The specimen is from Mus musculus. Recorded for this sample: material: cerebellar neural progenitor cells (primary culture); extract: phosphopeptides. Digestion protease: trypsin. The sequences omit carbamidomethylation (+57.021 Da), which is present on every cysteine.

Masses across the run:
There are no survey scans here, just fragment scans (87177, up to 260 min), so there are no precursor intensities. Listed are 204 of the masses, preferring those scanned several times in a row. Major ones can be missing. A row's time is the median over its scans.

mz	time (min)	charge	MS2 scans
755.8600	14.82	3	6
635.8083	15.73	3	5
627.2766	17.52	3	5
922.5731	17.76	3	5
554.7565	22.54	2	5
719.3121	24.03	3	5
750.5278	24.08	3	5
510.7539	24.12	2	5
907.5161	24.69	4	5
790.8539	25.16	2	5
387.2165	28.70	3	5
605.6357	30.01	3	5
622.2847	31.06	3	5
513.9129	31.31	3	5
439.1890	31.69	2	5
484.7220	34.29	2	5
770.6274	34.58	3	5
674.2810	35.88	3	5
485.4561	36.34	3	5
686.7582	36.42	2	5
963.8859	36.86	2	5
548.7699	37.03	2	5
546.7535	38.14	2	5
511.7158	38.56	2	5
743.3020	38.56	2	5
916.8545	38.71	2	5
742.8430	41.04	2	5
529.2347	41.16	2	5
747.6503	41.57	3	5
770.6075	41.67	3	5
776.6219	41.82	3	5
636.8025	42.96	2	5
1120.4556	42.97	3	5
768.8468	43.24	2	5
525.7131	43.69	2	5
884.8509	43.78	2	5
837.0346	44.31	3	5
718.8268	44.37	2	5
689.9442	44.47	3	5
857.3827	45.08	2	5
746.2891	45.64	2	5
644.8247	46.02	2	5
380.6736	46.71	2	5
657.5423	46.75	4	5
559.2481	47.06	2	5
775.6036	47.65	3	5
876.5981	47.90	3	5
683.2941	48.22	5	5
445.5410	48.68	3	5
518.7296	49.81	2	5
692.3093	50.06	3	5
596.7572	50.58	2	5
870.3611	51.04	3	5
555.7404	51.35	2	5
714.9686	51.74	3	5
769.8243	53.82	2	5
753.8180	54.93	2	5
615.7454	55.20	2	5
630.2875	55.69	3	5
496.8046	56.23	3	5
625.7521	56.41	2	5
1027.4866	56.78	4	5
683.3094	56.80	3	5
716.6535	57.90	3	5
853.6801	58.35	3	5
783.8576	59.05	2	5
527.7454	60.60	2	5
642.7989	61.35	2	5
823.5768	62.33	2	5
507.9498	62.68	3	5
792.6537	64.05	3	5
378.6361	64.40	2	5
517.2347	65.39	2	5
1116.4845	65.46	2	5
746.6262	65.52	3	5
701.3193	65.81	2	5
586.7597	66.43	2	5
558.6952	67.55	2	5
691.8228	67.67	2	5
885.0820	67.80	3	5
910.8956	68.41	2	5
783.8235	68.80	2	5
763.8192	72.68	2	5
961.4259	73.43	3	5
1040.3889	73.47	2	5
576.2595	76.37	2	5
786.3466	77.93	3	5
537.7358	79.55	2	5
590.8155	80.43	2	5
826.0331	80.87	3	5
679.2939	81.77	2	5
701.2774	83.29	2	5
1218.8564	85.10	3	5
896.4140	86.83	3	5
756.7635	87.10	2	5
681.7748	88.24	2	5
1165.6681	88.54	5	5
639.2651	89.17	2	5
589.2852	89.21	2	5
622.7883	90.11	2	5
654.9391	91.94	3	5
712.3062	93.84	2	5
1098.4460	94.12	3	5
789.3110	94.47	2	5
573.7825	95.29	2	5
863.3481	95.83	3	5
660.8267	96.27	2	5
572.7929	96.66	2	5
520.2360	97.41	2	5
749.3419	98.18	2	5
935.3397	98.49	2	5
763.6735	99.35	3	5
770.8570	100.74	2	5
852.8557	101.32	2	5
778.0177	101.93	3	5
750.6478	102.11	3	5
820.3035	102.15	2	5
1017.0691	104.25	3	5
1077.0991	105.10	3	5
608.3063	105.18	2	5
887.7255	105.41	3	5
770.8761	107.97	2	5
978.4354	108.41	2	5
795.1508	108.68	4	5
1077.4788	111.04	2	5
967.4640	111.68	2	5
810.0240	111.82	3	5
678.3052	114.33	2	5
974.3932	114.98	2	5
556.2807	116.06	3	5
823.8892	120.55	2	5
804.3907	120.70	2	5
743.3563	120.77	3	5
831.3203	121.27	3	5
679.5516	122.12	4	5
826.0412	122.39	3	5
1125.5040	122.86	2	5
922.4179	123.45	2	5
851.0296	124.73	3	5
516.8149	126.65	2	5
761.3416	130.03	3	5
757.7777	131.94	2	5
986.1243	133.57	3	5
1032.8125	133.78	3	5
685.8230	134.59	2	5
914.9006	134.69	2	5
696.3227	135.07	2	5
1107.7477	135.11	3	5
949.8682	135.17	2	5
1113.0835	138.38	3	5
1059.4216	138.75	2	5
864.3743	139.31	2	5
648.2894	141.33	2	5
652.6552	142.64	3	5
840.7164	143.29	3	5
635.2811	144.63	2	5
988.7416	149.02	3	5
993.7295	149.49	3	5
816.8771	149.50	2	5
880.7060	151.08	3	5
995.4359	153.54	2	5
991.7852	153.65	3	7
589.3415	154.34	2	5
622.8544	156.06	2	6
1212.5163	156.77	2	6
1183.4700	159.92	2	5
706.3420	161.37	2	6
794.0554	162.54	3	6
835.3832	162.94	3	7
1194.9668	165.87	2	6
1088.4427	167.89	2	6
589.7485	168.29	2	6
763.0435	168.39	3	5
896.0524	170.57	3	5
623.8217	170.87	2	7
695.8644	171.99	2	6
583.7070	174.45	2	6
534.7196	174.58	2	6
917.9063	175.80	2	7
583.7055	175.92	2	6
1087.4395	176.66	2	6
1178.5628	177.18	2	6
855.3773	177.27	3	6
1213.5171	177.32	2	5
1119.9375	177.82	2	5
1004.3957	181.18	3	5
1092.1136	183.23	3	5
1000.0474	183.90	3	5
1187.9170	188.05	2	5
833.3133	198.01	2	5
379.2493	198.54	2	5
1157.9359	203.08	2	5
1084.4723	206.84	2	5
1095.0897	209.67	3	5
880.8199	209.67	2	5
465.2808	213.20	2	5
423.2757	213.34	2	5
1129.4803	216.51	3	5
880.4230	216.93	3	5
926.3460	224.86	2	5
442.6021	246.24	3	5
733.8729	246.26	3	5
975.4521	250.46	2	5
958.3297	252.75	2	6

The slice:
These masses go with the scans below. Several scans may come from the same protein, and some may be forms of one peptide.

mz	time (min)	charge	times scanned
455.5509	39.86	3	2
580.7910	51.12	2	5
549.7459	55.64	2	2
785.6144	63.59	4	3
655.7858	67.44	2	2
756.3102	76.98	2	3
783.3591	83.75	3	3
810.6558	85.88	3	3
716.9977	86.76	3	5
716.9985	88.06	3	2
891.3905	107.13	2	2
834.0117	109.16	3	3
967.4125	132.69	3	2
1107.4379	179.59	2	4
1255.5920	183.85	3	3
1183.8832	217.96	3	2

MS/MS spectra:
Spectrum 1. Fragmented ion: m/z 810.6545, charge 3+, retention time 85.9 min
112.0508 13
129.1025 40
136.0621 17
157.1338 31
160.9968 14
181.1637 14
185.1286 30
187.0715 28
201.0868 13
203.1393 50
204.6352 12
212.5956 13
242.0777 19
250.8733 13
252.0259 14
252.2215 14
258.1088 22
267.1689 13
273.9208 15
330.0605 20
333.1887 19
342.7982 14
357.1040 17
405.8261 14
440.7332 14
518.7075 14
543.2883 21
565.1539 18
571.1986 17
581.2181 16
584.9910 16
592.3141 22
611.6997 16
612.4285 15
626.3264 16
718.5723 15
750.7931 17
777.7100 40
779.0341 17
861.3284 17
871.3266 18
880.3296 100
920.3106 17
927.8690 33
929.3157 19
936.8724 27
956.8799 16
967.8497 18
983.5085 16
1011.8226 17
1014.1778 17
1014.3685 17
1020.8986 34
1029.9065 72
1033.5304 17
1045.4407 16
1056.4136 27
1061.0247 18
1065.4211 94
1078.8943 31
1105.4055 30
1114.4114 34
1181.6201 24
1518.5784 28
Leading candidate: EKREEEEDNEDDGS[Phospho]DLGEALA
Conf.: 0.85
Fragment annotation:
y2-H2O	185.1286
y2	203.1393
internal GEA	258.1088
b4	543.2883
b12-H2O^2+	750.7931
b15-H3PO4^2+	880.3296
b15-H2O^2+	920.3106
b15^2+	929.3157
b16-H3PO4^2+	936.8724
b17^2+	1014.3685
b18-H3PO4^2+	1029.9065
b8	1045.4407
b19-H3PO4^2+	1065.4211
b18^2+	1078.8943
b19-H2O^2+	1105.4055
b19^2+	1114.4114
b12	1518.5784

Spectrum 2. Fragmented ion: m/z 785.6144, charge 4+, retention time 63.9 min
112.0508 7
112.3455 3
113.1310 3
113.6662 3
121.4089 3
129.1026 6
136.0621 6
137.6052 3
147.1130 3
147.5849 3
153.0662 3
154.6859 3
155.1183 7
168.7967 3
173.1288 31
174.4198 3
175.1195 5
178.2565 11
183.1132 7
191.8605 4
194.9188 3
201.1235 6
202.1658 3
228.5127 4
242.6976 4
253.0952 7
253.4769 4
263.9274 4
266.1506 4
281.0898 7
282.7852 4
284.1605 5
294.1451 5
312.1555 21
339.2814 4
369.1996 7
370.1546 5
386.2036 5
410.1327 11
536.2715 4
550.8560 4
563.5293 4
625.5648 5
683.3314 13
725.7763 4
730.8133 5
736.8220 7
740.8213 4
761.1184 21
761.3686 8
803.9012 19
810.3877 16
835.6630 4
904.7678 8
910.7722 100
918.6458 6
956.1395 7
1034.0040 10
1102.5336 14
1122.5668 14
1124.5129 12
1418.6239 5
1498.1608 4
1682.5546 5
Leading candidate: S[Phospho]LEPSENVHGAGGAFPASQTPSKPASADGHR
Conf.: 0.90
Fragment annotation:
y1	175.1195
b2-H3PO4	183.1132
a2	253.0952
b2	281.0898
b3-H3PO4	312.1555
y3	369.1996
b3	410.1327
y16^3+	536.2715
y28^4+	683.3314
precursor-H3PO4^4+	761.1184
precursor-H3PO4^4+ isotope	761.3686
y16^2+	803.9012
y8	810.3877
y28^3+	910.7722
y22^2+	1034.0040
y23^2+	1102.5336
y11	1122.5668

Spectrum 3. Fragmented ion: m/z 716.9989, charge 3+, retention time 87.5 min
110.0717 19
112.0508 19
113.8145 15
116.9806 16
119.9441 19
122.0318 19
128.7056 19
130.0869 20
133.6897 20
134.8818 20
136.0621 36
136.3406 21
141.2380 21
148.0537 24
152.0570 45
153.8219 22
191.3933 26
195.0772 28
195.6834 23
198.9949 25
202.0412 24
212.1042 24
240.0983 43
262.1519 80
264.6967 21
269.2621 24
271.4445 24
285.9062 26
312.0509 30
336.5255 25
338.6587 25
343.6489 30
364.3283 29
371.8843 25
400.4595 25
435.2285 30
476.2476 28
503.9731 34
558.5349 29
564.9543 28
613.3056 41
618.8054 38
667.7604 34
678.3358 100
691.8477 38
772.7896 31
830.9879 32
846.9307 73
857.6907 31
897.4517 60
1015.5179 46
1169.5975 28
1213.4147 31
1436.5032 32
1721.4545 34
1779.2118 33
Leading candidate: S[Phospho]TSTPNVHMVSTTLHVDSR
Conf.: 0.65
Alternative assignments: ST[Phospho]STPNVHMVSTTLHVDSR 0.15; STS[Phospho]TPNVHMVSTTLHVDSR 0.10
These differ only in where the modification sits.
Fragment annotation (top candidate):
imm. H	110.0717
y2	262.1519
y4	476.2476
y5	613.3056
y12^2+	691.8477
y15^2+	846.9307
y16^2+	897.4517
y9	1015.5179

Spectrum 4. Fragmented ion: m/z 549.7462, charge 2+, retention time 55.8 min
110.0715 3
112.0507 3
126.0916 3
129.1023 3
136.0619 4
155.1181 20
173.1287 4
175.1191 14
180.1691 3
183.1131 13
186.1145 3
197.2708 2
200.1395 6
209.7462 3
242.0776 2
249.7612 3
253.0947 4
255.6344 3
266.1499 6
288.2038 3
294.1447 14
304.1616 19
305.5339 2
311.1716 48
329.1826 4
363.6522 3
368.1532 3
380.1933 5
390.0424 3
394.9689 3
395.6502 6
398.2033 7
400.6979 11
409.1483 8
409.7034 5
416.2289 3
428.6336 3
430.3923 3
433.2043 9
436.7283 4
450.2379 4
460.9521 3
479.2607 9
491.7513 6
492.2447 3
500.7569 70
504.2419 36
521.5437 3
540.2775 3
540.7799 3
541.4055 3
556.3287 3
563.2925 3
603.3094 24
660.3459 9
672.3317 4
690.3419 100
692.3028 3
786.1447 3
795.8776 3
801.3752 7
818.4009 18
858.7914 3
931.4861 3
Leading candidate: S[Phospho]LQSVAEER
Conf.: 0.99
Fragment annotation:
y1	175.1191
b2-H3PO4	183.1131
a2	253.0947
y2	304.1616
b3-H3PO4	311.1716
internal LQS	329.1826
b4-H3PO4	398.2033
y7-H2O^2+	400.6979
b3	409.1483
y7^2+	409.7034
y3	433.2043
precursor-H3PO4^2+	500.7569
y4	504.2419
y5	603.3094
y6-H2O	672.3317
y6	690.3419
y7-NH3	801.3752
y7	818.4009
y8	931.4861

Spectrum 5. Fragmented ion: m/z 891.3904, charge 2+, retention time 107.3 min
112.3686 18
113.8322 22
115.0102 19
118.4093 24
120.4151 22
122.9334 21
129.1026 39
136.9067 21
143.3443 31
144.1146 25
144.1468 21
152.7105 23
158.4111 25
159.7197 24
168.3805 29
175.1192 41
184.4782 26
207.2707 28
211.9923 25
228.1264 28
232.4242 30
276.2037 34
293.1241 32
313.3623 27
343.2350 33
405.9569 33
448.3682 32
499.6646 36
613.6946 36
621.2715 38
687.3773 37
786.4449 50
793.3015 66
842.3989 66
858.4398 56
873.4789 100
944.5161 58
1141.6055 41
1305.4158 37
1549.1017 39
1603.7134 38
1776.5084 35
Leading candidate: EAGDS[Phospho]PNSASVEAALQR
Conf.: 0.80
Alternative assignments: EAGDSPNS[Phospho]ASVEAALQR 0.05
These differ only in where the modification sits.
Fragment annotation (top candidate):
y1	175.1192
y6	687.3773
y7	786.4449
precursor-H3PO4^2+	842.3989
y8	873.4789
y9	944.5161

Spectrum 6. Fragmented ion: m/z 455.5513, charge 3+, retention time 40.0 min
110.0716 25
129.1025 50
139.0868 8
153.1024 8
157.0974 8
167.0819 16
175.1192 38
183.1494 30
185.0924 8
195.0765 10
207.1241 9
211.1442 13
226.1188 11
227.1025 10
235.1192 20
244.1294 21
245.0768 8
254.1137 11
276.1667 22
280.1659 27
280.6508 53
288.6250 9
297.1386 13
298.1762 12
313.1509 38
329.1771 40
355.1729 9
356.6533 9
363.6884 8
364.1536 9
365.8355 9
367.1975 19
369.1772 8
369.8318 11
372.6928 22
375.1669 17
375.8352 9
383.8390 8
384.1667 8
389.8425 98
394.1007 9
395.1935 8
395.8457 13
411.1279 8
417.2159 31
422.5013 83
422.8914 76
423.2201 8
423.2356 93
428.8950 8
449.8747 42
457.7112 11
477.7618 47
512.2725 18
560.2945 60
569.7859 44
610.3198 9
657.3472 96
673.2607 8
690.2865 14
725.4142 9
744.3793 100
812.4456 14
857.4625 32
Leading candidate: KDS[Phospho]PISPHFTR
Conf.: 0.99
Fragment annotation:
imm. H	110.0716
internal SP-CO	157.0974
internal SP-H2O	167.0819
y1	175.1192
internal PI-CO	183.1494
internal SP	185.0924
internal PH-CO	207.1241
internal PI	211.1442
b2-H2O	226.1188
b2-NH3	227.1025
internal PH	235.1192
b2	244.1294
y2	276.1667
internal PIS-H2O	280.1659
y4^2+	280.6508
internal PIS	298.1762
b3-H3PO4	313.1509
y5^2+	329.1771
y6-H2O^2+	363.6884
y6^2+	372.6928
b3-NH3	394.1007
b3	411.1279
precursor-H3PO4^3+	422.8914
y3	423.2356
precursor-NH3^3+	449.8747
y8^2+	477.7618
y9-H3PO4^2+	512.2725
y4	560.2945
y10-H3PO4^2+	569.7859
b6-H3PO4	610.3198
y5	657.3472
b6-H2O	690.2865
y6	744.3793
y7	857.4625

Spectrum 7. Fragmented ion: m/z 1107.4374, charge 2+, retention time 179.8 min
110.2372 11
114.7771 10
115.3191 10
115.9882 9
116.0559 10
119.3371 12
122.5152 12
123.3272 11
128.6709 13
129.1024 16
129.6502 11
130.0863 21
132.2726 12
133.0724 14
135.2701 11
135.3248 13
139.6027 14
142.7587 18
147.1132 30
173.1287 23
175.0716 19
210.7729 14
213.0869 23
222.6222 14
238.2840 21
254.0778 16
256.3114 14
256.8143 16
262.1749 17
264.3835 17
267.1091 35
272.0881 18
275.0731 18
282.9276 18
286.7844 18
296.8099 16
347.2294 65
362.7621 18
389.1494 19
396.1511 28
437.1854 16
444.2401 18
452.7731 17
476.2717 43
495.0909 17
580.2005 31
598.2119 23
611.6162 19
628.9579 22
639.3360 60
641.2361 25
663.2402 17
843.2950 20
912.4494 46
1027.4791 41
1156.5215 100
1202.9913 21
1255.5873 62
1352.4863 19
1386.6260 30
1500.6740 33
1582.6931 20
Leading candidate: DSS[Phospho]SQENMVEDCLYETVK
Conf.: 0.35
Alternative assignments: DSSS[Phospho]QENMVEDCLYETVK 0.35; DS[Phospho]SSQENMVEDCLYETVK 0.25
These differ only in where the modification sits.
Fragment annotation (top candidate):
y1-H2O	129.1024
y1-NH3	130.0863
y1	147.1132
a2	175.0716
b3-H3PO4	272.0881
y3	347.2294
internal DCL	389.1494
internal CLY	437.1854
y4	476.2717
y5	639.3360
y7	912.4494
y8	1027.4791
y9	1156.5215
y10	1255.5873
y11	1386.6260
y12	1500.6740

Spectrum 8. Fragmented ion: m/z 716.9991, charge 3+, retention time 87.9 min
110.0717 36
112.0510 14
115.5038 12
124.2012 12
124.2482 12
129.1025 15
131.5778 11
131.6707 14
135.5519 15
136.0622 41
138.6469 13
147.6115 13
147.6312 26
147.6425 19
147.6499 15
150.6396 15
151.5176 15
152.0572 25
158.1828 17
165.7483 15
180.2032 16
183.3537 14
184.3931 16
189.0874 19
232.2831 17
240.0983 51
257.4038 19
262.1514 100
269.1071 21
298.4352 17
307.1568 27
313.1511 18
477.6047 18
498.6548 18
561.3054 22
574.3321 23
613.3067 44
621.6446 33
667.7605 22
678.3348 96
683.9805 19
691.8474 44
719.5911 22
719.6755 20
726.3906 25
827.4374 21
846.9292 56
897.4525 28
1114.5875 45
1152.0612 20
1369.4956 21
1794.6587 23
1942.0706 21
Leading candidate: STS[Phospho]TPNVHMVSTTLHVDSR
Conf.: 0.70
Alternative assignments: STST[Phospho]PNVHMVSTTLHVDSR 0.15; S[Phospho]TSTPNVHMVSTTLHVDSR 0.10
These differ only in where the modification sits.
Fragment annotation (top candidate):
imm. H	110.0717
y2^2+	131.5778
b2	189.0874
y2	262.1514
y5^2+	307.1568
internal TPN	313.1511
y5	613.3067
y12^2+	691.8474
y6	726.3906
y7	827.4374
y15^2+	846.9292
y16^2+	897.4525
y10	1114.5875

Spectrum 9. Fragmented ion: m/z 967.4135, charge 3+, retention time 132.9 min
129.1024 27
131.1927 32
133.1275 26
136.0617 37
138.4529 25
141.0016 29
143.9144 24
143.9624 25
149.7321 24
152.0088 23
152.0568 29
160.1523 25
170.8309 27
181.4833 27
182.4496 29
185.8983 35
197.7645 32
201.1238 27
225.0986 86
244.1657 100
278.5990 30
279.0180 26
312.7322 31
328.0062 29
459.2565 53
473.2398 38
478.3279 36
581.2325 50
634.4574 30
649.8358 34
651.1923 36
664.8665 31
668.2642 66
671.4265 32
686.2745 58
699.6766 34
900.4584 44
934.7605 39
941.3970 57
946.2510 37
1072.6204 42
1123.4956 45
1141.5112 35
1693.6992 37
Leading candidate: SHSESASPSALSSS[Phospho]PNNLS[Phospho]PTGWSQPK
Conf.: 0.70
Alternative assignments: SHSESASPSALSS[Phospho]SPNNLS[Phospho]PTGWSQPK 0.15
These differ only in where the modification sits.
Fragment annotation (top candidate):
y1-H2O	129.1024
b2	225.0986
y2	244.1657
y4	459.2565
b6-H2O	581.2325
b7-H2O	668.2642
b7	686.2745
y8	900.4584
b10	941.3970
b12-H2O	1123.4956
b12	1141.5112

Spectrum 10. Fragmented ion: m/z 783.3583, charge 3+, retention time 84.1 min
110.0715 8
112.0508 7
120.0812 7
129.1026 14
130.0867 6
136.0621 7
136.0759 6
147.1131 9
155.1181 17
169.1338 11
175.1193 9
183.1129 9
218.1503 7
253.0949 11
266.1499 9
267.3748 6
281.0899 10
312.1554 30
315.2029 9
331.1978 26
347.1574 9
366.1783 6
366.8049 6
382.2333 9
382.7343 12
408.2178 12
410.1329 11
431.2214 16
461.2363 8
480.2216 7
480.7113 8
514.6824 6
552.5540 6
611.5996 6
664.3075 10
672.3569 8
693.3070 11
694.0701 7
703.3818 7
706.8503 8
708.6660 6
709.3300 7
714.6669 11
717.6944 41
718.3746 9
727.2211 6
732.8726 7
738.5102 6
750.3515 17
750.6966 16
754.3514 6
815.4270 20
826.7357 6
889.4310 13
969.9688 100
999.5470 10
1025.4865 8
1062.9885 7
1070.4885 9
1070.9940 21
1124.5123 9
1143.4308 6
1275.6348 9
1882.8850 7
Against scan 2, this peptide measures about 791.38 Da lighter. Recurring here: scan 2's b2 and b3. Shifted by that mass, divided by the ion's charge: scan 2's y11 to 331.1978 (y3 here), y16^2+ to 408.2178 (y8^2+ here), y23^2+ to 706.8503 (y15^2+ here).
Leading candidate: S[Phospho]LEPSENVHGAGGAFPASQTPSK
Conf.: 0.90
Fragment annotation:
imm. H	110.0715
imm. F	120.0812
y1-H2O	129.1026
y1-NH3	130.0867
y1	147.1131
b2-H3PO4	183.1129
a2	253.0949
b2	281.0899
b3-H3PO4	312.1554
y3	331.1978
y8^2+	408.2178
b3	410.1329
internal ENVH	480.2216
internal PSENVH	664.3075
y15^2+	706.8503
y7	718.3746
precursor-H3PO4^3+	750.6966
y8	815.4270
y20^2+	969.9688
y21-H2O^2+	1025.4865
y14	1275.6348

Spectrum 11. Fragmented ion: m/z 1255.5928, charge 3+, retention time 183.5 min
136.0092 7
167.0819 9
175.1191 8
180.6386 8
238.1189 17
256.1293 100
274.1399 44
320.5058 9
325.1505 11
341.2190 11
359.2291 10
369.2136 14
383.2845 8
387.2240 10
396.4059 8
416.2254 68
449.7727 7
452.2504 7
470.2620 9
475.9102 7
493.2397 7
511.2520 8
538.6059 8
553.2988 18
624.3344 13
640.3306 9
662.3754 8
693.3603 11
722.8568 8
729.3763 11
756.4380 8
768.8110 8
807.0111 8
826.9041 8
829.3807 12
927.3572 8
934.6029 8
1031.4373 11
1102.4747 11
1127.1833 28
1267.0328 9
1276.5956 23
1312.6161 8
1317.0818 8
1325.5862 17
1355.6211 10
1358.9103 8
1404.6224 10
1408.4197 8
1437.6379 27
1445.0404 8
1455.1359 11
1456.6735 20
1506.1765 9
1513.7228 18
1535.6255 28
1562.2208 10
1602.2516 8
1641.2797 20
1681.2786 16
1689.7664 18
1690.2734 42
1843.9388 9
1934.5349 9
Leading candidate: SSVLPSALTTSAPSSAVSVVSSVDPTHASDTGGES[Phospho]PGSR
Conf.: 0.80
Alternative assignments: SSVLPSALTTSAPSSAVSVVSSVDPTHASDT[Phospho]GGESPGSR 0.10
These differ only in where the modification sits.
Fragment annotation (top candidate):
y1	175.1191
b3-H2O	256.1293
b3	274.1399
a4	359.2291
b4-H2O	369.2136
b4	387.2240
y4	416.2254
internal PSALT	470.2620
b6-H2O	553.2988
b7-H2O	624.3344
y9-H3PO4	829.3807
y9	927.3572
y11-H3PO4	1031.4373
y12-H3PO4	1102.4747
y27-H3PO4^2+	1276.5956
y27-NH3^2+	1317.0818
y27^2+	1325.5862
y29-H3PO4^2+	1355.6211
y29^2+	1404.6224
y15-H3PO4	1437.6379
y30^2+	1455.1359
y31-H3PO4^2+	1456.6735
y15	1535.6255
y32^2+	1562.2208
y35^2+	1689.7664
y35^2+ isotope	1690.2734

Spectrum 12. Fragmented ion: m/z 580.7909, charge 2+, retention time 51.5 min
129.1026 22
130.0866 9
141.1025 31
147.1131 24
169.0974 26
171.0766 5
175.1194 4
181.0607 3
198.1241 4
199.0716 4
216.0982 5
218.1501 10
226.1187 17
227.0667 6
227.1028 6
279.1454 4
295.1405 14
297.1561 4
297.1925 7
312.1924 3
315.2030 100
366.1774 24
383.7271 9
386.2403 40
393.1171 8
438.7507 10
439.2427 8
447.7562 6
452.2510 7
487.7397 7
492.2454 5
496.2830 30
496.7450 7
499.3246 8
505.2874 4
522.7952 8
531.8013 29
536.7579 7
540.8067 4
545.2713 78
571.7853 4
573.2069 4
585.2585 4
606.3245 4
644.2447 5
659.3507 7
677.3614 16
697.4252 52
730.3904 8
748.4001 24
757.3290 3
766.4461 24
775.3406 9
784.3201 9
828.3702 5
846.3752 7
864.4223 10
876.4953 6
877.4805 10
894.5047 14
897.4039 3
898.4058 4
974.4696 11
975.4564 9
Leading candidate: APQS[Phospho]PTLAPAK
Conf.: 0.99
Fragment annotation:
y1-H2O	129.1026
y1-NH3	130.0866
a2	141.1025
y1	147.1131
b2	169.0974
internal PQ-CO	198.1241
y2	218.1501
internal PQ	226.1187
b3-H2O	279.1454
b3	297.1561
y3-H2O	297.1925
internal PTL	312.1924
y3	315.2030
b4-H3PO4	366.1774
y8-H3PO4^2+	383.7271
y4	386.2403
internal PQS[Phospho]	393.1171
y9-H3PO4^2+	447.7562
y9-H2O^2+	487.7397
y10-H3PO4^2+	496.2830
y9^2+	496.7450
y5	499.3246
precursor-H3PO4^2+	531.8013
y10-NH3^2+	536.7579
y10^2+	545.2713
precursor-H2O^2+	571.7853
b6-H2O	644.2447
b7-H3PO4	677.3614
y7	697.4252
b8-H3PO4	748.4001
b7-H2O	757.3290
y8-H3PO4	766.4461
b7	775.3406
b8-H2O	828.3702
b8	846.3752
y8	864.4223
y9-H3PO4	894.5047
y9-H2O	974.4696
y9-NH3	975.4564

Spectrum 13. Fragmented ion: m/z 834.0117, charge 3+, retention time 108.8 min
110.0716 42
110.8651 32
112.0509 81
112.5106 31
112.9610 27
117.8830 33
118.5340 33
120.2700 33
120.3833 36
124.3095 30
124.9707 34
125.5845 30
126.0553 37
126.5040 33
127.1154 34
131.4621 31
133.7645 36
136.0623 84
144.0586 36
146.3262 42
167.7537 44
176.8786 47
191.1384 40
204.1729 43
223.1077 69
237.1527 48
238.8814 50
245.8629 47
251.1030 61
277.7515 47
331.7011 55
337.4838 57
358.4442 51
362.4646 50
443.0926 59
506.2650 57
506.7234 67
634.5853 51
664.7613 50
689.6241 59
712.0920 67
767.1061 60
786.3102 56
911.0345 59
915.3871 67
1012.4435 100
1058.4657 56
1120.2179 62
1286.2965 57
Leading candidate: SYIGS[Phospho]NHSSLGSMSPSNMEGYSK
Conf.: 0.15
Alternative assignments: SYIGSNHSS[Phospho]LGSMSPSNMEGYSK 0.15; SYIGSNHS[Phospho]SLGSMSPSNMEGYSK 0.10; SYIGSNHSSLGS[Phospho]MSPSNMEGYSK 0.10
These differ only in where the modification sits.
Fragment annotation (top candidate):
imm. H	110.0716
a2	223.1077
b2	251.1030
y9^2+	506.7234
y8	915.3871
y9	1012.4435

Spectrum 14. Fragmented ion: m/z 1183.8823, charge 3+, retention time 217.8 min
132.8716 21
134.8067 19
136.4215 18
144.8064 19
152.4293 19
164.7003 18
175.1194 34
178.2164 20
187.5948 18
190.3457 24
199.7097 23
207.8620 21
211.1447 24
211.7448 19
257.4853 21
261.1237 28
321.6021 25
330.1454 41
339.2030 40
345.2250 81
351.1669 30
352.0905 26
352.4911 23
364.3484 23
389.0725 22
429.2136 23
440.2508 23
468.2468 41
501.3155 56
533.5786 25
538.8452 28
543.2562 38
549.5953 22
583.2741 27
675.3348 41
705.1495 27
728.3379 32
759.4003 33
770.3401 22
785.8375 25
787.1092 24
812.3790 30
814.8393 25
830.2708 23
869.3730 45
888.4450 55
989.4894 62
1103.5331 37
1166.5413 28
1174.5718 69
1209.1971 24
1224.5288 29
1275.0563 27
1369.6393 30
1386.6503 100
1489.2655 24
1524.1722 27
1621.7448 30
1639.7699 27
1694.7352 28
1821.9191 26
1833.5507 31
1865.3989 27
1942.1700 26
Leading candidate: VNPYSVIDITPLQEDQPSS[Phospho]PDANTEEEGVGLR
Conf.: 0.85
Fragment annotation:
y1	175.1194
internal PLQ	339.2030
y3	345.2250
internal PSS[Phospho]	352.0905
internal TPLQ	440.2508
internal PLQE	468.2468
y5	501.3155
b5-H2O	543.2562
internal PLQED	583.2741
internal PYSVID	675.3348
y14-H3PO4^2+	728.3379
y7	759.4003
y16^2+	869.3730
b8	888.4450
y9	989.4894
y10	1103.5331
y11	1174.5718
y22^2+	1224.5288
y23^2+	1275.0563
y13	1386.6503
y16-H3PO4	1639.7699

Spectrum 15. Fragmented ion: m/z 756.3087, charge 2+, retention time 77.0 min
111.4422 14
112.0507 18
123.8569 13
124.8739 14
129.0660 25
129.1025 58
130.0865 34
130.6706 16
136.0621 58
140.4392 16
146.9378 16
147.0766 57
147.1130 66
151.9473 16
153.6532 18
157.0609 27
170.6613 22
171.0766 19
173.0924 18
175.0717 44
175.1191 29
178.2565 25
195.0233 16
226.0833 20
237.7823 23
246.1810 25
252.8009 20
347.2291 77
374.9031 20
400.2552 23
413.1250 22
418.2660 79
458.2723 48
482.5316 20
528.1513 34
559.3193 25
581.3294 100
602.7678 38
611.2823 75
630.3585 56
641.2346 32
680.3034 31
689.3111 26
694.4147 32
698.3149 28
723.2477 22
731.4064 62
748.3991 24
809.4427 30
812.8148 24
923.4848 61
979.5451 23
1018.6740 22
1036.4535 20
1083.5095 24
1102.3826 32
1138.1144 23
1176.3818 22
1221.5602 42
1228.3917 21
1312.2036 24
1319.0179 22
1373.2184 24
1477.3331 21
Leading candidate: SSS[Phospho]SCNDLYATVK
Conf.: 0.50
Alternative assignments: SSSS[Phospho]CNDLYATVK 0.35; SS[Phospho]SSCNDLYATVK 0.10
These differ only in where the modification sits.
Fragment annotation (top candidate):
y1-H2O	129.1025
y1-NH3	130.0865
a2	147.0766
y1	147.1130
b2-H2O	157.0609
b2	175.0717
y2	246.1810
y3	347.2291
y4-H2O	400.2552
y4	418.2660
y5	581.3294
y6	694.4147
y7	809.4427
y8	923.4848
y9	1083.5095

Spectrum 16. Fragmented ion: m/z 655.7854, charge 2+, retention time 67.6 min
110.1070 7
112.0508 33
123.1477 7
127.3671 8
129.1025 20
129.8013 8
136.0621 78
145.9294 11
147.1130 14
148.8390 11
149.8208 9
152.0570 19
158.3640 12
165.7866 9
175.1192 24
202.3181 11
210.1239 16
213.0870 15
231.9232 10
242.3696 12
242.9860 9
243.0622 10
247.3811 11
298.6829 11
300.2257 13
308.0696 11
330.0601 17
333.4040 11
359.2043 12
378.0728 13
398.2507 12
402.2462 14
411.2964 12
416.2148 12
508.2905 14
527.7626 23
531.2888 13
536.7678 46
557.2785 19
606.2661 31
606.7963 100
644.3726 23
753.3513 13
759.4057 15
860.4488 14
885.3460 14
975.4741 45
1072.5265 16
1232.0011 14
Leading candidate: GT[Phospho]PDTDLEVQR
Conf.: 0.99
Fragment annotation:
y1	175.1192
y3	402.2462
y9-H2O^2+	527.7626
y4	531.2888
y9^2+	536.7678
precursor-H3PO4^2+	606.7963
y5	644.3726
y6	759.4057
y7	860.4488
y8	975.4741
y9	1072.5265

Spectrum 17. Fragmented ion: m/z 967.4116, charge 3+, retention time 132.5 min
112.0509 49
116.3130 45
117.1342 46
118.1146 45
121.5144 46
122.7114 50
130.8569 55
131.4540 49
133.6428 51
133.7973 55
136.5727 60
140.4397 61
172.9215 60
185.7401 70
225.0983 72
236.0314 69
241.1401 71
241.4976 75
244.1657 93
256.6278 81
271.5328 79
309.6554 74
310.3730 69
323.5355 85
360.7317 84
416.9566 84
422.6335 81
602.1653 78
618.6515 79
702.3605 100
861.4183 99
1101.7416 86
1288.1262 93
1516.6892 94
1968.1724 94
Leading candidate: not identified

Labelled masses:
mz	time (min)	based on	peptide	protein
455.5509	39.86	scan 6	KDS[Phospho]PISPHFTR	Lrba
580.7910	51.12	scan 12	APQS[Phospho]PTLAPAK	Cxadr
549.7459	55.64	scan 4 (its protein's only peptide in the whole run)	S[Phospho]LQSVAEER	Rpl15 (rests on one peptide)
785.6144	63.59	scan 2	S[Phospho]LEPSENVHGAGGAFPASQTPSKPASADGHR	Src
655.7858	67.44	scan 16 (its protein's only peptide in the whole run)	GT[Phospho]PDTDLEVQR	Atxn1l (rests on one peptide)
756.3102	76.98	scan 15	SSS[Phospho]SCNDLYATVK (site uncertain)	Pag1
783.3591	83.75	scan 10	S[Phospho]LEPSENVHGAGGAFPASQTPSK	Src
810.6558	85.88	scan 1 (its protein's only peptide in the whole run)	EKREEEEDNEDDGS[Phospho]DLGEALA	Chrac1 (rests on one peptide)
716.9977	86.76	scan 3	S[Phospho]TSTPNVHMVSTTLHVDSR (site uncertain)	Raf1
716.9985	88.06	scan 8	STS[Phospho]TPNVHMVSTTLHVDSR (site uncertain)	Raf1
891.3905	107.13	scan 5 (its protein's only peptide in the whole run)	EAGDS[Phospho]PNSASVEAALQR (site uncertain)	Brat1 (rests on one peptide)
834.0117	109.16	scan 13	SYIGS[Phospho]NHSSLGSMSPSNMEGYSK (only a guess)	Cxadr, if the peptide is right
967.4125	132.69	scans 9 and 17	SHSESASPSALSSS[Phospho]PNNLS[Phospho]PTGWSQPK (site uncertain)	Raf1
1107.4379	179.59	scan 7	DSS[Phospho]SQENMVEDCLYETVK (site uncertain)	Pag1
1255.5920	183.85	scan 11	SSVLPSALTTSAPSSAVSVVSSVDPTHASDTGGES[Phospho]PGSR (site uncertain)	Lrba
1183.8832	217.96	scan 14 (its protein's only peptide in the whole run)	VNPYSVIDITPLQEDQPSS[Phospho]PDANTEEEGVGLR	Arhgef10 (rests on one peptide)

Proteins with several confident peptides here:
- Scans 2 and 10: 2 peptides of Proto-oncogene tyrosine-protein kinase Src (Src, P05480). These scans cover residues 17-47 of its 535 residues.
- Scans 3, 8 and 9: 2 peptides of RAF proto-oncogene serine/threonine-protein kinase (Raf1, Q99N57). These scans cover residues 257-275 and 283-309 of its 648 residues.
- Scans 6 and 11: 2 peptides of Lipopolysaccharide-responsive and beige-like anchor protein (Lrba, E9Q3Y4). These scans cover residues 977-987 and 1735-1773 of its 2854 residues.
- Scans 7 and 15: 2 peptides of Phosphoprotein associated with glycosphingolipid-enriched microdomains 1 (Pag1, Q3U1F9). These scans cover residues 170-187 and 348-360 of its 429 residues.